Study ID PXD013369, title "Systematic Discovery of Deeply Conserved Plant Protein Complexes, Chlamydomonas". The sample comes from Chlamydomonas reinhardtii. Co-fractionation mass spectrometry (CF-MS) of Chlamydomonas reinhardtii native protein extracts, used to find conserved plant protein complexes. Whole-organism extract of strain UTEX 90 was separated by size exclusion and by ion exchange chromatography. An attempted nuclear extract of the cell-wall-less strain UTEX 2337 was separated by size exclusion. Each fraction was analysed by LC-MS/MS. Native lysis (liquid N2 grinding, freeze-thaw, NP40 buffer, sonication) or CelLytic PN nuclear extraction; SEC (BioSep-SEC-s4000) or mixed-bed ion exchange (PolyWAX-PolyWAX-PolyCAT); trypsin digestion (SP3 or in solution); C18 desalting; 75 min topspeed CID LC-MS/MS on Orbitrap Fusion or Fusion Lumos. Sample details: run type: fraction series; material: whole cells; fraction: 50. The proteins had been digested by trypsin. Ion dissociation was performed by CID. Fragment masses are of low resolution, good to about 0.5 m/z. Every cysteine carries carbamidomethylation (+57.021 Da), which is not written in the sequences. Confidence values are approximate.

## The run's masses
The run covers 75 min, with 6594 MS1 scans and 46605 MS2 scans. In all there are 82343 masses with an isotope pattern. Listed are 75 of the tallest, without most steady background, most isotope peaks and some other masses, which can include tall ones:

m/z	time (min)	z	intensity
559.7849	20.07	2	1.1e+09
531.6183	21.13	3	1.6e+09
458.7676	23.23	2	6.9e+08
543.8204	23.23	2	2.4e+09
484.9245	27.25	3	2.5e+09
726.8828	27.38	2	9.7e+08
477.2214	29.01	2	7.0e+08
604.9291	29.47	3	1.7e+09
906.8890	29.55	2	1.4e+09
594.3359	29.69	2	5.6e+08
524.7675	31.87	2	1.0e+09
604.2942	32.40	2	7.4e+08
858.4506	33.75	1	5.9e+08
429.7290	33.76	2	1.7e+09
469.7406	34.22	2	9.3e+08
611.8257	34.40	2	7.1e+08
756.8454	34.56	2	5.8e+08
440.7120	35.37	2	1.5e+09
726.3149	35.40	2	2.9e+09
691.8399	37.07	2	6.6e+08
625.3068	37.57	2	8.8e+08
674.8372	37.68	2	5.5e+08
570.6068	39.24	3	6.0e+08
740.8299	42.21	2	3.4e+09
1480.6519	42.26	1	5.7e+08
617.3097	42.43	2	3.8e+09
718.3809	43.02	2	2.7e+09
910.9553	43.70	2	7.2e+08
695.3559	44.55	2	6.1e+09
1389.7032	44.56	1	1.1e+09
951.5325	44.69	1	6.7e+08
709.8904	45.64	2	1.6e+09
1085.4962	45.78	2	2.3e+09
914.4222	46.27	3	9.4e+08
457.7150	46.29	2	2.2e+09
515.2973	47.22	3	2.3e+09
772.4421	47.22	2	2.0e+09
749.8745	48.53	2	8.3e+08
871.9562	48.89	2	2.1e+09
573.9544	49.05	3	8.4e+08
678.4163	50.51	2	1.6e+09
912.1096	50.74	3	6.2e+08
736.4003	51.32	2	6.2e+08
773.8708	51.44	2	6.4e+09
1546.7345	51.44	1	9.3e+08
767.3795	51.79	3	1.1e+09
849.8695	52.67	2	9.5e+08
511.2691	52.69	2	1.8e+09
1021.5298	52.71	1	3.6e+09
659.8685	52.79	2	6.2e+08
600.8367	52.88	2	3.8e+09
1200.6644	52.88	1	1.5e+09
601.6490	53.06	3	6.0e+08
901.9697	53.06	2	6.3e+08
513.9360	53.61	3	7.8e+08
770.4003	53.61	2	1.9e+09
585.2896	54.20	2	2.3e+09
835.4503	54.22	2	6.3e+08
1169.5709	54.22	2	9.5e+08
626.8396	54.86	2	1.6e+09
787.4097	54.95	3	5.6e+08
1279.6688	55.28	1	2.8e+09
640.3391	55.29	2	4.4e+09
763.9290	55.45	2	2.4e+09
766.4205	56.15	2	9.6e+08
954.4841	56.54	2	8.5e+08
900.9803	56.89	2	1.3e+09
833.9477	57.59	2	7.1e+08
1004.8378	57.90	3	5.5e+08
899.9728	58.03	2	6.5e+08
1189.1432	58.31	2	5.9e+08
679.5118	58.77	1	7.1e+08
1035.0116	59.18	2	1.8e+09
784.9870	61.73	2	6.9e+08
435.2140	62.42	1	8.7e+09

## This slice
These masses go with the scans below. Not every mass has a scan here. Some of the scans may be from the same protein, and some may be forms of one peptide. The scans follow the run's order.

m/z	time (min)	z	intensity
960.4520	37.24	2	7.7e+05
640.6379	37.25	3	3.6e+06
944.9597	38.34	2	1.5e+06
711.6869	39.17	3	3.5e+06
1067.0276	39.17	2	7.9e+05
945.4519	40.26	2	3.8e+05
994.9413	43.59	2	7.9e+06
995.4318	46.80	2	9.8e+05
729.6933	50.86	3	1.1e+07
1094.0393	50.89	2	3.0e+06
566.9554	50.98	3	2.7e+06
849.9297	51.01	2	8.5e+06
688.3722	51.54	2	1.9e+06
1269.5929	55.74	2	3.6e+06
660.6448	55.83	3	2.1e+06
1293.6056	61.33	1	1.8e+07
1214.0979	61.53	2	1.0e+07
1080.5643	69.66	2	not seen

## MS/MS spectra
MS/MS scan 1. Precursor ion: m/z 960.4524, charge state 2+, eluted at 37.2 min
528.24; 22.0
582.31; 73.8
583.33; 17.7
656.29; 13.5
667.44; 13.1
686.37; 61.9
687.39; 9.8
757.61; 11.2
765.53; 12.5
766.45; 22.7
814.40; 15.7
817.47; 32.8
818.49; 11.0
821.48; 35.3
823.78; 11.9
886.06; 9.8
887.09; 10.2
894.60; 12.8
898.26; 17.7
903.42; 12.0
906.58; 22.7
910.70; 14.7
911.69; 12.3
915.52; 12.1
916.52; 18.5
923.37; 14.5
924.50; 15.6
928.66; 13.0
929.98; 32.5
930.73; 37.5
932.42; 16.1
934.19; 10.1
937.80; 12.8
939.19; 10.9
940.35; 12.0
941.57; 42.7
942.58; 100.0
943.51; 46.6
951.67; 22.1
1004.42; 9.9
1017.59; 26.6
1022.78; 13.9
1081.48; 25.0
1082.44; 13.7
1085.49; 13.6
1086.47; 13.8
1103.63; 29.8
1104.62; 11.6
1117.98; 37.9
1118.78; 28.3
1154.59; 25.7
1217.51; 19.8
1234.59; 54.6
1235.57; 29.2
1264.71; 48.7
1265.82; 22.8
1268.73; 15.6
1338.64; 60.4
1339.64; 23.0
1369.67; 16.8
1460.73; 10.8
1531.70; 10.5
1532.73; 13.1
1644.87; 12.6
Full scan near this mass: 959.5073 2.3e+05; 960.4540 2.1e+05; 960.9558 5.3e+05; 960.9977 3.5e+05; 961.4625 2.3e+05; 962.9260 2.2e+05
Ranking: {"CLNYTNHTVMPEALEK": "99%"}
Source protein: Alpha-1,4 glucan phosphorylase (PHOA, Q2VA40)
Peaks accounted for: 686.37 [y6] | 1234.59 [b10] | 817.47 [y7] | 1103.63 [b9] | 1235.57 [b10 M+1] | 1017.59 [y9] | 1154.59 [y10] | 766.45 [b6] | 951.67 [p-H2O++] | 1217.51 [b10-NH3] | 916.52 [y8] | 1369.67 [y12] | 1268.73 [y11] | 1086.47 [b9-NH3] | 1085.49 [b9-H2O] | 1532.73 [y13] | 1644.87 [b14] | 903.42 [b7] | 1104.62 [b9 M+1] | 818.49 [y7 M+1] | 1460.73 [b12] | 1531.70 [b13] | 1004.42 [b8] | 687.39 [y6 M+1]

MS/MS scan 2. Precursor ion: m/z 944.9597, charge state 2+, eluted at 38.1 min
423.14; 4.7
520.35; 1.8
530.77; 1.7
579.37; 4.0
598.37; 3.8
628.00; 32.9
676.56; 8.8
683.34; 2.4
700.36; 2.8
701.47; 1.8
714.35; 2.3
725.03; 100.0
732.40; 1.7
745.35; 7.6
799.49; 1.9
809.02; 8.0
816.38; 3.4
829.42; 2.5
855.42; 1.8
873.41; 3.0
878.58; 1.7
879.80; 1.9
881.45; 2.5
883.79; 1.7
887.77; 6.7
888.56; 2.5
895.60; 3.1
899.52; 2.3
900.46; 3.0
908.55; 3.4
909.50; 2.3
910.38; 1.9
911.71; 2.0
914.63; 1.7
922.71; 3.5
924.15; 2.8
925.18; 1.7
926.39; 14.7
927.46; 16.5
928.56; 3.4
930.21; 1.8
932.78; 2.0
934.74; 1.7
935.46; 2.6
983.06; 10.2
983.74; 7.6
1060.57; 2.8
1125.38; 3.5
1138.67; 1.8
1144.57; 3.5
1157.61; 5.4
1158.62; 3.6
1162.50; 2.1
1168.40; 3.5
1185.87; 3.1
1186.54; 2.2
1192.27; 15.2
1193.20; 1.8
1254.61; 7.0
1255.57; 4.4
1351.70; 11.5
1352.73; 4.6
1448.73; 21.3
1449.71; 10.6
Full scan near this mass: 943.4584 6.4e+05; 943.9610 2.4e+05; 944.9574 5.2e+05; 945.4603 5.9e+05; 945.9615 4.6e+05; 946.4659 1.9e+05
Ranking: {"GGGTPAPPPPPFAPAANGCR": "99%"}
Source protein: tRNA-intron lyase (CHLRE_02g096900v5, A0A2K3E1Z7)
Peaks accounted for: 725.03 [y14++] | 628.00 [y12++] | 1448.73 [y14] | 926.39 [b11] | 1351.70 [y13] | 1449.71 [y14 M+1] | 676.56 [y13++] | 809.02 [y16++] | 745.35 [y7] | 1254.61 [y12] | 1157.61 [y11] | 423.14 [b6-H2O] | 1352.73 [y13 M+1] | 1255.57 [y12 M+1] | 579.37 [y11++] | 1158.62 [y11 M+1] | 1144.57 [b13] | 816.38 [y8] | 908.55 [b11-H2O] | 1060.57 [y10] | 829.42 [b10] | 714.35 [b9-H2O] | 732.40 [b9]

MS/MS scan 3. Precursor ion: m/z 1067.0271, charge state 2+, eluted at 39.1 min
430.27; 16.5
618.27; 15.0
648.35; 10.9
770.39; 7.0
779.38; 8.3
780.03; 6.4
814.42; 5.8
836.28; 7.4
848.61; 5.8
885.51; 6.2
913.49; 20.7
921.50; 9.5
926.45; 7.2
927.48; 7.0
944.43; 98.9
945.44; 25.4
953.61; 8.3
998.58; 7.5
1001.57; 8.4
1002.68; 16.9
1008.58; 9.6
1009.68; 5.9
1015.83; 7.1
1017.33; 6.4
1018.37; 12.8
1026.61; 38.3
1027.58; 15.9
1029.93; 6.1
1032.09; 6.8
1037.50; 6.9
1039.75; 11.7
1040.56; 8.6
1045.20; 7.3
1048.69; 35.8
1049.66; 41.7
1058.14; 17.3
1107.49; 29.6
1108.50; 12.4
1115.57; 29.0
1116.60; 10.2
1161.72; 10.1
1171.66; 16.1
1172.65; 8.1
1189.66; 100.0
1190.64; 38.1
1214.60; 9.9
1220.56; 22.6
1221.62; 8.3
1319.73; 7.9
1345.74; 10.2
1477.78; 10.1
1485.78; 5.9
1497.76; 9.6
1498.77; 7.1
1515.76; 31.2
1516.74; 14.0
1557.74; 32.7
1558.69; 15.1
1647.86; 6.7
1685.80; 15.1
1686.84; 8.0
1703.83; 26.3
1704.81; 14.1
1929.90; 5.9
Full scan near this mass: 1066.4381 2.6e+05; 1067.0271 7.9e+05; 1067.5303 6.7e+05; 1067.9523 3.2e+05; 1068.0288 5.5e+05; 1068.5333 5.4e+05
Ranking: {"ERAEGISAVLYPNDSTPEGK": "99%"}
Source protein: Alpha-1,4 glucan phosphorylase (PHOA, Q2VA40)
Peaks accounted for: 1189.66 [b11] | 944.43 [y9] | 1026.61 [b10] | 1190.64 [b11 M+1] | 1515.76 [b14] | 1107.49 [y10] | 1703.83 [b16] | 945.44 [y9 M+1] | 1220.56 [y11] | 913.49 [b9] | 1058.14 [p-H2O++] | 1002.68 [y19++] | 430.27 [y4] | 1171.66 [b11-H2O] | 1027.58 [b10 M+1] | 1685.80 [b16-H2O] | 618.27 [y6] | 1704.81 [b16 M+1] | 1516.74 [b14 M+1] | 1108.50 [y10 M+1] | 1477.78 [y14] | 1497.76 [b14-H2O] | 1008.58 [b10-H2O] | 1221.62 [y11 M+1] | 1319.73 [y12] | 998.58 [a10] | 926.45 [y9-H2O] | 1647.86 [y16] | 885.51 [a9] | 1929.90 [b18] | 814.42 [b8]

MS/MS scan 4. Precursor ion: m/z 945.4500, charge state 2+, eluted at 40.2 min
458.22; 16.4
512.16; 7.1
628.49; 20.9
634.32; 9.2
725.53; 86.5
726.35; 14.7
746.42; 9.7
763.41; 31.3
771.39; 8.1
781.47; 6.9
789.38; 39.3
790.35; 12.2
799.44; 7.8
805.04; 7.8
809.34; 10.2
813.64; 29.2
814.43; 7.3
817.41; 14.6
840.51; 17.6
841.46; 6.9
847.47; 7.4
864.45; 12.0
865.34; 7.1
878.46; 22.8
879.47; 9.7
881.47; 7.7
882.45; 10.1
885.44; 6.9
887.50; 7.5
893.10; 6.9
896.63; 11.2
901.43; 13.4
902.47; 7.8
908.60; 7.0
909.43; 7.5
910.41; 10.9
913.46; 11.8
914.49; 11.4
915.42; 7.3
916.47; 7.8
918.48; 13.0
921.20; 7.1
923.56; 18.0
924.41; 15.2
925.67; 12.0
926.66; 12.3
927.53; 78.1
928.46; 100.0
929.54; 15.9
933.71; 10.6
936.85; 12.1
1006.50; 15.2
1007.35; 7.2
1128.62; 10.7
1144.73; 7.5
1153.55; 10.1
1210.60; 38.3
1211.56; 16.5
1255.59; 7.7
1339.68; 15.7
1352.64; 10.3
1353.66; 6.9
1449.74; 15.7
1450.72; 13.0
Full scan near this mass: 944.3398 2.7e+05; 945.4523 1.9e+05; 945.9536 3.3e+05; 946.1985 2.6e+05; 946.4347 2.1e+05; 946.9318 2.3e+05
Compared with scan 2, this peptide measures about 0.98 Da heavier. Shared peaks include scan 2's b11, b13, y12++, y14++ and y16++.
Ranking: {"GGGTPAPPPPPFAPAAN(deam)GCR": "70%"}
Source protein: tRNA-intron lyase (CHLRE_02g096900v5, A0A2K3E1Z7), if the peptide is right
Peaks accounted for: 725.53 [y14++] | 628.49 [y12++] | 1449.74 [y14] | 817.41 [y8] | 1450.72 [y14 M+1] | 926.66 [b11] | 1352.64 [y13] | 809.34 [y16++] | 746.42 [y7] | 799.44 [y8-H2O] | 1255.59 [y12] | 909.43 [b11-NH3] | 1144.73 [b13] | 908.60 [b11-H2O] | 1353.66 [y13 M+1]

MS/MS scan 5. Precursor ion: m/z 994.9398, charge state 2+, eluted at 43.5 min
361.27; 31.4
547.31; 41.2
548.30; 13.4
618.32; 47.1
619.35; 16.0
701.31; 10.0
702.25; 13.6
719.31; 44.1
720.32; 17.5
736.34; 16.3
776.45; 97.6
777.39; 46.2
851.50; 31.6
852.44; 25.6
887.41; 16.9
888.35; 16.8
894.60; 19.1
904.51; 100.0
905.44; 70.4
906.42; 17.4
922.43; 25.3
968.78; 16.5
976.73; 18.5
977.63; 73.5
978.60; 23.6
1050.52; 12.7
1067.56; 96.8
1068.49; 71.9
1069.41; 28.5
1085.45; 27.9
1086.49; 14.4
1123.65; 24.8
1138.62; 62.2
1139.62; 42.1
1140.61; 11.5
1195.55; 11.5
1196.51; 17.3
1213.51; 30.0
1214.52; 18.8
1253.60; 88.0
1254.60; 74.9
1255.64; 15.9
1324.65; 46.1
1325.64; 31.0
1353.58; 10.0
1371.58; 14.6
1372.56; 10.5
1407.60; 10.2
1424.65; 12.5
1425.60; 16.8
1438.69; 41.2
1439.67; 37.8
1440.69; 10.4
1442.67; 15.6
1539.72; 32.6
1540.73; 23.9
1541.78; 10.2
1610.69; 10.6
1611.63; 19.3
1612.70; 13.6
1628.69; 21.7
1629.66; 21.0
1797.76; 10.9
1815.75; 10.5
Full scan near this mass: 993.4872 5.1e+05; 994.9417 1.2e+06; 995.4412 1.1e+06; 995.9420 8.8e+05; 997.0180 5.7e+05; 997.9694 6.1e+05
Ranking: {"NGDYTNADAYQGTAWSVR": "99%"}
Source protein: Alpha-1,4 glucan phosphorylase (PHOA, Q2VA40)
Peaks accounted for: 904.51 [y8] | 776.45 [y7] | 1067.56 [y9] | 1253.60 [y11] | 1254.60 [y11 M+1] | 1068.49 [y9 M+1] | 905.44 [y8 M+1] | 1138.62 [y10] | 618.32 [y5] | 777.39 [y7 M+1] | 1324.65 [y12] | 719.31 [b7-NH3 or y6] | 1139.62 [y10 M+1] | 1438.69 [y13] | 547.31 [y4] | 1439.67 [y13 M+1] | 1539.72 [y14] | 361.27 [y3] | 1325.64 [y12 M+1] | 1213.51 [b11] | 1085.45 [b10] | 922.43 [b9] | 1540.73 [y14 M+1] | 1628.69 [b15] | 1629.66 [b15 M+1] | 1611.63 [b15-NH3] | 1214.52 [b11 M+1] | 1196.51 [b11-NH3] | 887.41 [y8-NH3] | 1425.60 [b14-NH3] | 736.34 [b7] | 619.35 [y5 M+1] | 1442.67 [b14] | 1371.58 [b13] | 1086.49 [b10 M+1] | 1612.70 [b15-NH3 M+1] | 548.30 [y4 M+1] | 1050.52 [y9-NH3] | 1424.65 [b14-H2O] | 1195.55 [b11-H2O] | 1797.76 [b17-NH3] | 1610.69 [b15-H2O] | 1372.56 [b13 M+1] | 1353.58 [b13-H2O] | 701.31 [y6-H2O]

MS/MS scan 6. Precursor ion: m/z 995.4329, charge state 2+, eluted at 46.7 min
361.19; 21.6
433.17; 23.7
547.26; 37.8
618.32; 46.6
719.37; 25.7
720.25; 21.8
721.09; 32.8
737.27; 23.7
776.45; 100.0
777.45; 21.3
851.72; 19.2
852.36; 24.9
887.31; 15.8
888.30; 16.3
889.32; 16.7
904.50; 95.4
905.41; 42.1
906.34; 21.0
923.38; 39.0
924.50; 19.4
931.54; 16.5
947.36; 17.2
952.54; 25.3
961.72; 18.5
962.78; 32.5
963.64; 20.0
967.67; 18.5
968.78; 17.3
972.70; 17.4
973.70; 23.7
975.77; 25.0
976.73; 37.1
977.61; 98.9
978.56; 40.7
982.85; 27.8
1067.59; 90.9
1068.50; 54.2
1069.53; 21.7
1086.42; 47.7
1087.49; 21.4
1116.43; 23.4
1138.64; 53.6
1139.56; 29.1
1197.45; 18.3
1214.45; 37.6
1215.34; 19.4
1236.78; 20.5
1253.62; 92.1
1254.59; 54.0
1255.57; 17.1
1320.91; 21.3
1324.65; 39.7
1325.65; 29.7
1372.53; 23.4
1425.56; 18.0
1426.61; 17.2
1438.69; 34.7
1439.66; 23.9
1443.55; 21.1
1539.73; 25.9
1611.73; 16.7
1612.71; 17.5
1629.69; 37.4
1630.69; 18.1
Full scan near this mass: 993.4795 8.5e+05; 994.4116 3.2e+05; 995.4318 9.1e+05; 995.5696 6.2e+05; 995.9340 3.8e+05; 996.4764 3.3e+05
Relative to scan 5, the neutral mass is about 0.99 Da heavier. Shared peaks include that scan's y7, y8, y9, y10, y11, y12, y13 and y14.
Ranking: {"N(deam)GDYTNADAYQGTAWSVR": "98%"}
Source protein: Alpha-1,4 glucan phosphorylase (PHOA, Q2VA40)
Peaks accounted for: 776.45 [y7] | 904.50 [y8] | 1253.62 [y11] | 1067.59 [y9] | 1068.50 [y9 M+1] | 1254.59 [y11 M+1] | 1138.64 [y10] | 1086.42 [b10] | 618.32 [y5] | 905.41 [y8 M+1] | 1324.65 [y12] | 923.38 [b9] | 547.26 [y4] | 1214.45 [b11] | 1629.69 [b15] | 1438.69 [y13] | 1325.65 [y12 M+1] | 1139.56 [y10 M+1] | 1539.73 [y14] | 719.37 [y6] | 852.36 [b8] | 1439.66 [y13 M+1] | 737.27 [b7] | 433.17 [b4-H2O] | 1372.53 [b13] | 361.19 [y3] | 1087.49 [b10 M+1] | 777.45 [y7 M+1] | 1443.55 [b14] | 924.50 [b9 M+1] | 1215.34 [b11 M+1] | 1197.45 [b11-NH3] | 1630.69 [b15 M+1] | 1425.56 [b14-H2O] | 1612.71 [b15-H2O M+1] | 1611.73 [b15-H2O]

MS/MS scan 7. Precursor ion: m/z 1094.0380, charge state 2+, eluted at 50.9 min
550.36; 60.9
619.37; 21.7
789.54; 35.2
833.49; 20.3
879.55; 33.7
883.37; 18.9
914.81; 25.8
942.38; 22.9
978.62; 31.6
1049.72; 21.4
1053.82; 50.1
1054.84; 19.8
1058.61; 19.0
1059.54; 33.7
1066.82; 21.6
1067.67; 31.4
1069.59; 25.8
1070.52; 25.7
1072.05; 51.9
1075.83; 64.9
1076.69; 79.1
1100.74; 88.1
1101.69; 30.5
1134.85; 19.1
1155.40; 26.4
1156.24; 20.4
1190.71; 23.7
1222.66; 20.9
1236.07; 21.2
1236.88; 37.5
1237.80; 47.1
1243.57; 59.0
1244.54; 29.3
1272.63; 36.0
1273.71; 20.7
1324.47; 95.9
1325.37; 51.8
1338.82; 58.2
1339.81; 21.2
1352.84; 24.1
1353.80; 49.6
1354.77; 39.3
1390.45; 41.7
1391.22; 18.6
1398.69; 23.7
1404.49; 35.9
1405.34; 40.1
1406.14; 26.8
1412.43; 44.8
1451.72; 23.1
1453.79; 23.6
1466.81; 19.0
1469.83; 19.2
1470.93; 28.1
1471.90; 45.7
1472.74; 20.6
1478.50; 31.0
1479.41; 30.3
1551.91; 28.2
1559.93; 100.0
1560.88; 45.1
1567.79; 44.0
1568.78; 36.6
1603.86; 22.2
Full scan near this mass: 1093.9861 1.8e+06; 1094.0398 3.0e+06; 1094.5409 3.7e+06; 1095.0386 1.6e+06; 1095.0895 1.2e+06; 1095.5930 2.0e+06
Ranking: {"ACFQLNDTHPTIAVAELMR": "99%"}
Source protein: Alpha-1,4 glucan phosphorylase (PHOA, Q2VA40)
Peaks accounted for: 1100.74 [y10] | 1338.82 [y12] | 1237.80 [y11] | 1567.79 [y14] | 789.54 [y7] | 978.62 [y17++] | 1101.69 [y10 M+1] | 1069.59 [b9-H2O] | 1398.69 [b12] | 1453.79 [y13] | 1451.72 [b13-H2O] | 619.37 [y5] | 1049.72 [y18-H2O++] | 1339.81 [y12 M+1] | 1469.83 [b13] | 1058.61 [y18++]

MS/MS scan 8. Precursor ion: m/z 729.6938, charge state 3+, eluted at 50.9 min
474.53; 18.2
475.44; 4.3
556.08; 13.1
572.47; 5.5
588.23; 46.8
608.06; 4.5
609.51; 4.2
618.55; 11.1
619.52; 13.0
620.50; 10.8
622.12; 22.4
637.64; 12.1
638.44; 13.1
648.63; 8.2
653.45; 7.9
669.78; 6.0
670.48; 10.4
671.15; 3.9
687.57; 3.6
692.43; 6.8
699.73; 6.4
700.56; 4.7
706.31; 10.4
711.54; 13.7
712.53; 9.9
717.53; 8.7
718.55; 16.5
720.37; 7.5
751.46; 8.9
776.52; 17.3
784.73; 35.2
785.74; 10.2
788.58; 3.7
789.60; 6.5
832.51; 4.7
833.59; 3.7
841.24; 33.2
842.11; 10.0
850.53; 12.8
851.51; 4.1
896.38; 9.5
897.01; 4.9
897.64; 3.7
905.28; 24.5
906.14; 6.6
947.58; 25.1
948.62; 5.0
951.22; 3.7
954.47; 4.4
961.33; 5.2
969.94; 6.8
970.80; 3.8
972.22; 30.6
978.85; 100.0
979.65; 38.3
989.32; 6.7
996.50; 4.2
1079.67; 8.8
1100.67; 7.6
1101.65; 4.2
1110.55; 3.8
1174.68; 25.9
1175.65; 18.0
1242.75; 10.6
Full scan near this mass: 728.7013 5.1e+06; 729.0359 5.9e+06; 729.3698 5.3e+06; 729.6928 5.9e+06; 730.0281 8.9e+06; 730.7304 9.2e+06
The same neutral mass as scan 7, in a different charge state and at about the same time. The peaks in common include that scan's y7, y10 and y17++.
Ranking: {"ACFQLNDTHPTIAVAELMR": "99%"}
Source protein: Alpha-1,4 glucan phosphorylase (PHOA, Q2VA40)
Peaks accounted for: 978.85 [y17++] | 784.73 [y14++] | 841.24 [y15++] | 905.28 [y16++] | 718.55 [y6] | 619.52 [y5 or y11++] | 717.53 [b6-NH3] | 1100.67 [y10] | 789.60 [y7] | 1101.65 [y10 M+1]

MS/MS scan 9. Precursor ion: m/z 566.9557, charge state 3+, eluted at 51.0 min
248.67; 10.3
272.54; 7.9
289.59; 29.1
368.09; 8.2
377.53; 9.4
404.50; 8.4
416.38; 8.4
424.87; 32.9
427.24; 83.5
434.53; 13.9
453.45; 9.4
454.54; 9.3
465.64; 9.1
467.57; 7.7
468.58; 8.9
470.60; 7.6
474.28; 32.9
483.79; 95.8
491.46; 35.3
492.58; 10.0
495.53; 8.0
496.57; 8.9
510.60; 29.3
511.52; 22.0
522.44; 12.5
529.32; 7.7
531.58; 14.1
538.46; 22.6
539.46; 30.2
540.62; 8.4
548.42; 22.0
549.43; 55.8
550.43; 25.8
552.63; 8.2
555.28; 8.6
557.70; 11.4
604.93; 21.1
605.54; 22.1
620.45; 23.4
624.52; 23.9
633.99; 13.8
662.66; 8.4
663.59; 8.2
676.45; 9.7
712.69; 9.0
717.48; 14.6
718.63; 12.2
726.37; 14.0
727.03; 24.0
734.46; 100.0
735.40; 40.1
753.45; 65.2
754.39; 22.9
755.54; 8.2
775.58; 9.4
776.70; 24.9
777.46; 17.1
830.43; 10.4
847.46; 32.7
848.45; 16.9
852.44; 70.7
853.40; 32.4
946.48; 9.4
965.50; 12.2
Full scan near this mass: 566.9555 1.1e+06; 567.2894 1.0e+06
Ranking: {"HMEIIEVINEGWTK": "99%"}
Source protein: Alpha-1,4 glucan phosphorylase (PHOA, Q2VA40)
Peaks accounted for: 734.46 [y6] | 852.44 [b7] | 753.45 [b6] | 735.40 [y6 M+1] | 491.46 [y4] | 847.46 [y7] | 853.40 [b7 M+1] | 624.52 [b5] | 620.45 [y5] | 754.39 [b6 M+1] | 538.46 [y9++] | 604.93 [b10++] | 848.45 [y7 M+1] | 717.48 [y6-NH3 or b12-H2O++] | 531.58 [b9-H2O++] | 726.37 [b12++] | 434.53 [y3] | 965.50 [b8] | 492.58 [y4 M+1] | 377.53 [b6++] | 946.48 [y8] | 529.32 [y9-H2O++]

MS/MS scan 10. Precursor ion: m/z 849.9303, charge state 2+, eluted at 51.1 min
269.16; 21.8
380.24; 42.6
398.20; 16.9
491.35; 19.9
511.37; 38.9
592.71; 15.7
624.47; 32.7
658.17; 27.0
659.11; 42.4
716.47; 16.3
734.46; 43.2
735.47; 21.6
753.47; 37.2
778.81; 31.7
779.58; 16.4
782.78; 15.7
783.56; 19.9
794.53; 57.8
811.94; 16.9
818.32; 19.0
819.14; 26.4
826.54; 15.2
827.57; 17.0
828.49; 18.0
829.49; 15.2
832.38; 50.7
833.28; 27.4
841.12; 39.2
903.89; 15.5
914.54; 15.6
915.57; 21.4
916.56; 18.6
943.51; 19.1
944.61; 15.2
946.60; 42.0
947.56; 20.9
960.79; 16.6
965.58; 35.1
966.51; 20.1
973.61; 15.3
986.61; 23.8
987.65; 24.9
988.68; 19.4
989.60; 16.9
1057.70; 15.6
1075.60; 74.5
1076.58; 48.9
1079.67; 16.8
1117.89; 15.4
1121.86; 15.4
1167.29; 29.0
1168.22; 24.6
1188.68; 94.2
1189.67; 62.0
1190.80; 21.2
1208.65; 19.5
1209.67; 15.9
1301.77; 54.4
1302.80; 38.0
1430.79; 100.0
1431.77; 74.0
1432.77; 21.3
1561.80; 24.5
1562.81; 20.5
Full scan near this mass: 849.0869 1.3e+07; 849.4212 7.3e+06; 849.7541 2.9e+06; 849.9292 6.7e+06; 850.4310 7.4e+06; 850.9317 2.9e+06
The same neutral mass as scan 9, at another charge and at about the same time. Shared peaks include scan 9's b5, b6, b8, y4, y6 and y8.
Ranking: {"HMEIIEVINEGWTK": "99%"}
Source protein: Alpha-1,4 glucan phosphorylase (PHOA, Q2VA40)
Peaks accounted for: 1430.79 [y12] | 1188.68 [y10] | 1075.60 [y9] | 1431.77 [y12 M+1] | 1189.67 [y10 M+1] | 1301.77 [y11] | 1076.58 [y9 M+1] | 734.46 [y6] | 380.24 [b3-H2O] | 946.60 [y8] | 841.12 [p-H2O++] | 511.37 [b4] | 1302.80 [y11 M+1] | 753.47 [b6] | 965.58 [b8] | 624.47 [b5] | 1561.80 [y13] | 269.16 [b2] | 1562.81 [y13 M+1] | 966.51 [b8 M+1] | 491.35 [y4] | 1208.65 [b10] | 398.20 [b3] | 1079.67 [b9] | 1209.67 [b10 M+1] | 1057.70 [y9-H2O]

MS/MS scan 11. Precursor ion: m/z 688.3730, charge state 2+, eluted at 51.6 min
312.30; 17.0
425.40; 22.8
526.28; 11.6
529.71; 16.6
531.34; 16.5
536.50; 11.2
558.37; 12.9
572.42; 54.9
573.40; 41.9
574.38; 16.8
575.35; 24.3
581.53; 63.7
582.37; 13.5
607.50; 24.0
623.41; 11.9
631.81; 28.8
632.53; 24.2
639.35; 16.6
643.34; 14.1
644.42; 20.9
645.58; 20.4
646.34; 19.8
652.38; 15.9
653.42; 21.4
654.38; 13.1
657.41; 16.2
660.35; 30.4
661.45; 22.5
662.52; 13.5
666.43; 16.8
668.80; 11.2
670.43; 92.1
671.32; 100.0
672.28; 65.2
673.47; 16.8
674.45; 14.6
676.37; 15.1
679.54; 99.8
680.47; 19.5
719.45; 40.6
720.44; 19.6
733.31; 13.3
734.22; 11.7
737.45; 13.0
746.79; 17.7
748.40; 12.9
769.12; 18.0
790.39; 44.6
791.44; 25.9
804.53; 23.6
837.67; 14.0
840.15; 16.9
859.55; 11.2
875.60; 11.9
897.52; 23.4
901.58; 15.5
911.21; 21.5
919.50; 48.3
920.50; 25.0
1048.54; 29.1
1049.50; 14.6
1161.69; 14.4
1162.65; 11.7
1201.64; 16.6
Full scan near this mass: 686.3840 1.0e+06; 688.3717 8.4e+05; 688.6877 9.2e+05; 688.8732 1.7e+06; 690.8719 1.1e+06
Ranking: {"LTLEEAFFLHR": "99%"}
Source protein: tRNA-intron lyase (CHLRE_02g096900v5, A0A2K3E1Z7)
Peaks accounted for: 679.54 [p-H2O++] | 581.53 [y9++] | 572.42 [y4] | 919.50 [y7] | 790.39 [y6] | 719.45 [y5] | 1048.54 [y8] | 791.44 [y6 M+1] | 920.50 [y7 M+1] | 804.53 [b7] | 425.40 [y3] | 720.44 [y5 M+1] | 312.30 [y2] | 1201.64 [b10] | 639.35 [b6-H2O] | 657.41 [b6] | 1049.50 [y8 M+1] | 1161.69 [y9] | 558.37 [a5] | 1162.65 [y9 M+1]

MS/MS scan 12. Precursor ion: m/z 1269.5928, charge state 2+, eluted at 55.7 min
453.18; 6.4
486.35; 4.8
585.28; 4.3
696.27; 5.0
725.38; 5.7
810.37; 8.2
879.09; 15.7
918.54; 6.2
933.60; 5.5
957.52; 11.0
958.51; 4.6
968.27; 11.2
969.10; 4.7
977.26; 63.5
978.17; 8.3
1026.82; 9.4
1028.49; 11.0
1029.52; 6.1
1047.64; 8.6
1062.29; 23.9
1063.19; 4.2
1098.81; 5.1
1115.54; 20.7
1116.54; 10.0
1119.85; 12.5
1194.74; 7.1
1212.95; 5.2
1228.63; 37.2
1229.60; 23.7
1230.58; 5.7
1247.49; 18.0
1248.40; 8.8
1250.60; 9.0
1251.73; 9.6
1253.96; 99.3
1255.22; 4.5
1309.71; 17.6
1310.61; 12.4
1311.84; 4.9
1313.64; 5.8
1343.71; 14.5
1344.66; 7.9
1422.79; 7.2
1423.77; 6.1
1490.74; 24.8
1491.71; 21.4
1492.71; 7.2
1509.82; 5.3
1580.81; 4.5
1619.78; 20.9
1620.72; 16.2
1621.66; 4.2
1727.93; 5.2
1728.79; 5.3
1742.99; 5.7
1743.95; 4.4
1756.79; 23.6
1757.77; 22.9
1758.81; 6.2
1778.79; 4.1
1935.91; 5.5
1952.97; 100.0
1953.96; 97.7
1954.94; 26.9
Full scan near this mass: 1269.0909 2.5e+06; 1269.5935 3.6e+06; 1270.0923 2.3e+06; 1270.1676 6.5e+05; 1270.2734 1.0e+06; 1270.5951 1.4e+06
Ranking: {"LWDAVPVHEFDLSAFNAGDYDR at M+1": "99%"}
Source protein: Alpha-1,4 glucan phosphorylase (PHOA, Q2VA40)
Peaks accounted for: 1952.97 [y17] | 1953.96 [y17 M+1] | 977.26 [y17++] | 1228.63 [y11] | 1490.74 [y13] | 1062.29 [y19++] | 1229.60 [y11 M+1] | 1756.79 [y15] | 1757.77 [y15 M+1] | 1491.71 [y13 M+1] | 1619.78 [y14] | 1115.54 [y10] | 1309.71 [b11] | 1620.72 [y14 M+1] | 879.09 [y15++] | 1343.71 [y12] | 1119.85 [y20++] | 1310.61 [b11 M+1] | 957.52 [y8] | 1028.49 [y9] | 1116.54 [y10 M+1] | 1026.82 [y18++] | 1047.64 [b9] | 810.37 [y7] | 1344.66 [y12 M+1] | 1422.79 [b12] | 1194.74 [b10] | 453.18 [y3] | 918.54 [b8] | 1423.77 [b12 M+1] | 1935.91 [y17-NH3] | 1509.82 [b13] | 1728.79 [b15 M+1] | 1727.93 [b15] | 696.27 [y6] | 486.35 [b4] | 958.51 [y8 M+1] | 1580.81 [b14] | 585.28 [b5]

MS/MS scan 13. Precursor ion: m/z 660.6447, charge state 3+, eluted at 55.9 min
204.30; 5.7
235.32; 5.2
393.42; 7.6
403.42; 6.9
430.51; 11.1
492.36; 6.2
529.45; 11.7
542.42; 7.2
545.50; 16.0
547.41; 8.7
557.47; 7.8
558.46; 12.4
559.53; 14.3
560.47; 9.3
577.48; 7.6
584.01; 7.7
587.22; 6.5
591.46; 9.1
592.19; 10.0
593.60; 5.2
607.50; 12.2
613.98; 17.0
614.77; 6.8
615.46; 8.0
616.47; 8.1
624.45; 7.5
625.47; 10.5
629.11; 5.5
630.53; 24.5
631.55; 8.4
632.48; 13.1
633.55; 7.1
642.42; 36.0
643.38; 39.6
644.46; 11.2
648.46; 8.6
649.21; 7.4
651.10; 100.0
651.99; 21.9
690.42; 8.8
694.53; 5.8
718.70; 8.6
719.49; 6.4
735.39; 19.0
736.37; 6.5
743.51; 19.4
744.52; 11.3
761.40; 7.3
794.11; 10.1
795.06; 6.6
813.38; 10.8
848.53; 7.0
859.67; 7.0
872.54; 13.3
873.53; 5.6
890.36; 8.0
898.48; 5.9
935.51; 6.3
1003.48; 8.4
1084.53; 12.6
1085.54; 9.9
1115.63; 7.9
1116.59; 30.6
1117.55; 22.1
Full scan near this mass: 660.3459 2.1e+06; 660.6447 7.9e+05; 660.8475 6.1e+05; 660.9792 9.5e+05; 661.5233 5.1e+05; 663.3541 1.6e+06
Ranking: {"QQYFFVCASLQDVMSR at M+1": "90%"}
Source protein: Alpha-1,4 glucan phosphorylase (PHOA, Q2VA40)
Peaks accounted for: 735.39 [y6] | 613.98 [b10-H2O++] | 607.50 [y5] | 813.38 [b6] | 794.11 [b13++] | 557.47 [b9-H2O++] | 584.01 [y10++] | 393.42 [y3] | 624.45 [y11-H2O++] | 848.53 [y7] | 859.67 [b14++] | 736.37 [y6 M+1] | 935.51 [y8] | 492.36 [y4]

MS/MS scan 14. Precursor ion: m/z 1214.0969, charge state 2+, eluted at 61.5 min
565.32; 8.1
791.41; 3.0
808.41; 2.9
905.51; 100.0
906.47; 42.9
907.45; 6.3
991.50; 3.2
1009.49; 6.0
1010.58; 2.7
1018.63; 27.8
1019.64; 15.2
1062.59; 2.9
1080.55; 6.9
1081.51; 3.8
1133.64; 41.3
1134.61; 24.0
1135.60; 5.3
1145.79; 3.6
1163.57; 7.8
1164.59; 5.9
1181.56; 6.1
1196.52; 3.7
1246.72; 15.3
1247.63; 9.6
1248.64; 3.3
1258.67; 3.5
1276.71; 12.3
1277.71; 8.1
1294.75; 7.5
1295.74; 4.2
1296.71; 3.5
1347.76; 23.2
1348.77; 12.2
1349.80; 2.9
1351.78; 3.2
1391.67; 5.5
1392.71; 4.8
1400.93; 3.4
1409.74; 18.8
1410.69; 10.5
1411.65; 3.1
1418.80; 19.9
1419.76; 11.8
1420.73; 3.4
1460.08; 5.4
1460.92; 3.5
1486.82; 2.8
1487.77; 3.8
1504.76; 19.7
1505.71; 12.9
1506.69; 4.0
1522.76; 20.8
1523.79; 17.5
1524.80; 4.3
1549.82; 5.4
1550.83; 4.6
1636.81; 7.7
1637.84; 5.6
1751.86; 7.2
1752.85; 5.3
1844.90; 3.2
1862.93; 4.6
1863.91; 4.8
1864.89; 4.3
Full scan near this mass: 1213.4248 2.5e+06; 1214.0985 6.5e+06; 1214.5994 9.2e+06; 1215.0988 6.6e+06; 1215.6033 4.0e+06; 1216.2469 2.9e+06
Ranking: {"LAACFLDSMATLDLPGWGYGIR": "99%"}
Source protein: Alpha-1,4 glucan phosphorylase (PHOA, Q2VA40)
Peaks accounted for: 905.51 [y8] | 906.47 [y8 M+1] | 1133.64 [y10] | 1018.63 [y9] | 1134.61 [y10 M+1] | 1347.76 [y12] | 1522.76 [b14] | 1418.80 [y13] | 1504.76 [b14-H2O] | 1409.74 [b13] | 1523.79 [b14 M+1] | 1246.72 [y11] | 1019.64 [y9 M+1] | 1505.71 [b14-H2O M+1] | 1276.71 [b12-H2O] | 1348.77 [y12 M+1] | 1419.76 [y13 M+1] | 1410.69 [b13 M+1] | 1247.63 [y11 M+1] | 1277.71 [b12-H2O M+1] | 565.32 [y5] | 1163.57 [b11-H2O] | 1636.81 [y15] | 1294.75 [b12] | 1751.86 [y16] | 1080.55 [b10] | 1181.56 [b11] | 1009.49 [b9] | 1637.84 [y15 M+1] | 1391.67 [b13-H2O] | 1549.82 [y14] | 1752.85 [y16 M+1] | 1863.91 [b17 M+1] | 1862.93 [b17] | 1550.83 [y14 M+1] | 1295.74 [b12 M+1] | 1081.51 [b10 M+1] | 1400.93 [y13-H2O] | 1844.90 [b17-H2O] | 991.50 [b9-H2O] | 1062.59 [b10-H2O] | 808.41 [y7] | 1010.58 [b9 M+1]

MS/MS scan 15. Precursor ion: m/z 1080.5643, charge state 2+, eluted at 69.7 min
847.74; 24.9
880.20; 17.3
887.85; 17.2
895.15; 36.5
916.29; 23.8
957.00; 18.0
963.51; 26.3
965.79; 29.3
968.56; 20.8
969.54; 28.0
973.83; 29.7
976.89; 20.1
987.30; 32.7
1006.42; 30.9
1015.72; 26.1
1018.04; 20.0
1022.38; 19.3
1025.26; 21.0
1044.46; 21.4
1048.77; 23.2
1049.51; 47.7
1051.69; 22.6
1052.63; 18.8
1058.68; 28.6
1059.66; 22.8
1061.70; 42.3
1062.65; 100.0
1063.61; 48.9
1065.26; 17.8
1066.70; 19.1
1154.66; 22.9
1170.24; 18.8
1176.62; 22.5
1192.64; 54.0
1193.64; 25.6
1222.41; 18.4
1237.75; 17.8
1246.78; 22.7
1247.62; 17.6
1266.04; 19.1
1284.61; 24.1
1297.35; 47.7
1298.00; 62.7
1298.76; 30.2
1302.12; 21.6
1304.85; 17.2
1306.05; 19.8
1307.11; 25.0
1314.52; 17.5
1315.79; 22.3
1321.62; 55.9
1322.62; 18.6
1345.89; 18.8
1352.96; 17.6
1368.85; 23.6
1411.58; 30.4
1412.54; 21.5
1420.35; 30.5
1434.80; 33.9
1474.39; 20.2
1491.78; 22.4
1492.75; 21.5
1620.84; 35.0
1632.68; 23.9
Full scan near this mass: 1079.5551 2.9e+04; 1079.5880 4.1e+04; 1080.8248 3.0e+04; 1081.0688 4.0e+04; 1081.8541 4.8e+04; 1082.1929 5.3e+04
Ranking: {"LLVDVEGLEWDAAWTITTK": "90%"}
Source protein: Alpha-1,4 glucan phosphorylase (PHOA, Q2VA40)
Peaks accounted for: 1321.62 [y11] | 1192.64 [y10] | 1620.84 [y14] | 1434.80 [y12] | 1006.42 [y9] | 1411.58 [b13] | 1193.64 [y10 M+1] | 1154.66 [b10] | 1491.78 [y13] | 1492.75 [y13 M+1] | 1412.54 [b13 M+1] | 968.56 [b9]

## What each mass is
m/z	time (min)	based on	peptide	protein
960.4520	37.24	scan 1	CLNYTNHTVMPEALEK	PHOA
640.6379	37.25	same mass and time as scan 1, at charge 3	CLNYTNHTVMPEALEK	PHOA
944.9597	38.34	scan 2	GGGTPAPPPPPFAPAANGCR	tRNA-intron lyase (A0A2K3E1Z7)
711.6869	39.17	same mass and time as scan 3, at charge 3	ERAEGISAVLYPNDSTPEGK	PHOA
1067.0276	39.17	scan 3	ERAEGISAVLYPNDSTPEGK	PHOA
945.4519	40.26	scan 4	GGGTPAPPPPPFAPAAN(deam)GCR (uncertain)	tRNA-intron lyase (A0A2K3E1Z7), if the peptide is right
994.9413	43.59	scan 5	NGDYTNADAYQGTAWSVR	PHOA
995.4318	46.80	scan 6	N(deam)GDYTNADAYQGTAWSVR	PHOA
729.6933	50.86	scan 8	ACFQLNDTHPTIAVAELMR	PHOA
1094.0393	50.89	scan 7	ACFQLNDTHPTIAVAELMR	PHOA
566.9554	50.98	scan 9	HMEIIEVINEGWTK	PHOA
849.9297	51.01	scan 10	HMEIIEVINEGWTK	PHOA
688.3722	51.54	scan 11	LTLEEAFFLHR	tRNA-intron lyase (A0A2K3E1Z7)
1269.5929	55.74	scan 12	LWDAVPVHEFDLSAFNAGDYDR at M+1	PHOA
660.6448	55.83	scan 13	QQYFFVCASLQDVMSR at M+1	PHOA
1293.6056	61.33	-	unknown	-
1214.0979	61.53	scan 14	LAACFLDSMATLDLPGWGYGIR	PHOA
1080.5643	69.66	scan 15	LLVDVEGLEWDAAWTITTK	PHOA

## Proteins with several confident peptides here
- Scans 1, 3, 5, 6, 7, 8, 9, 10, 12, 13, 14 and 15: 9 peptides of Alpha-1,4 glucan phosphorylase (PHOA, Q2VA40). These scans cover residues 72-89, 168-189, 276-297, 303-322, 328-343, 359-412 and 425-438 of its 872 residues.
- Scans 2 and 11: 2 peptides of tRNA-intron lyase (CHLRE_02g096900v5, A0A2K3E1Z7). These scans cover residues 252-271 and 277-287 of its 465 residues. Scan 4 may belong here too.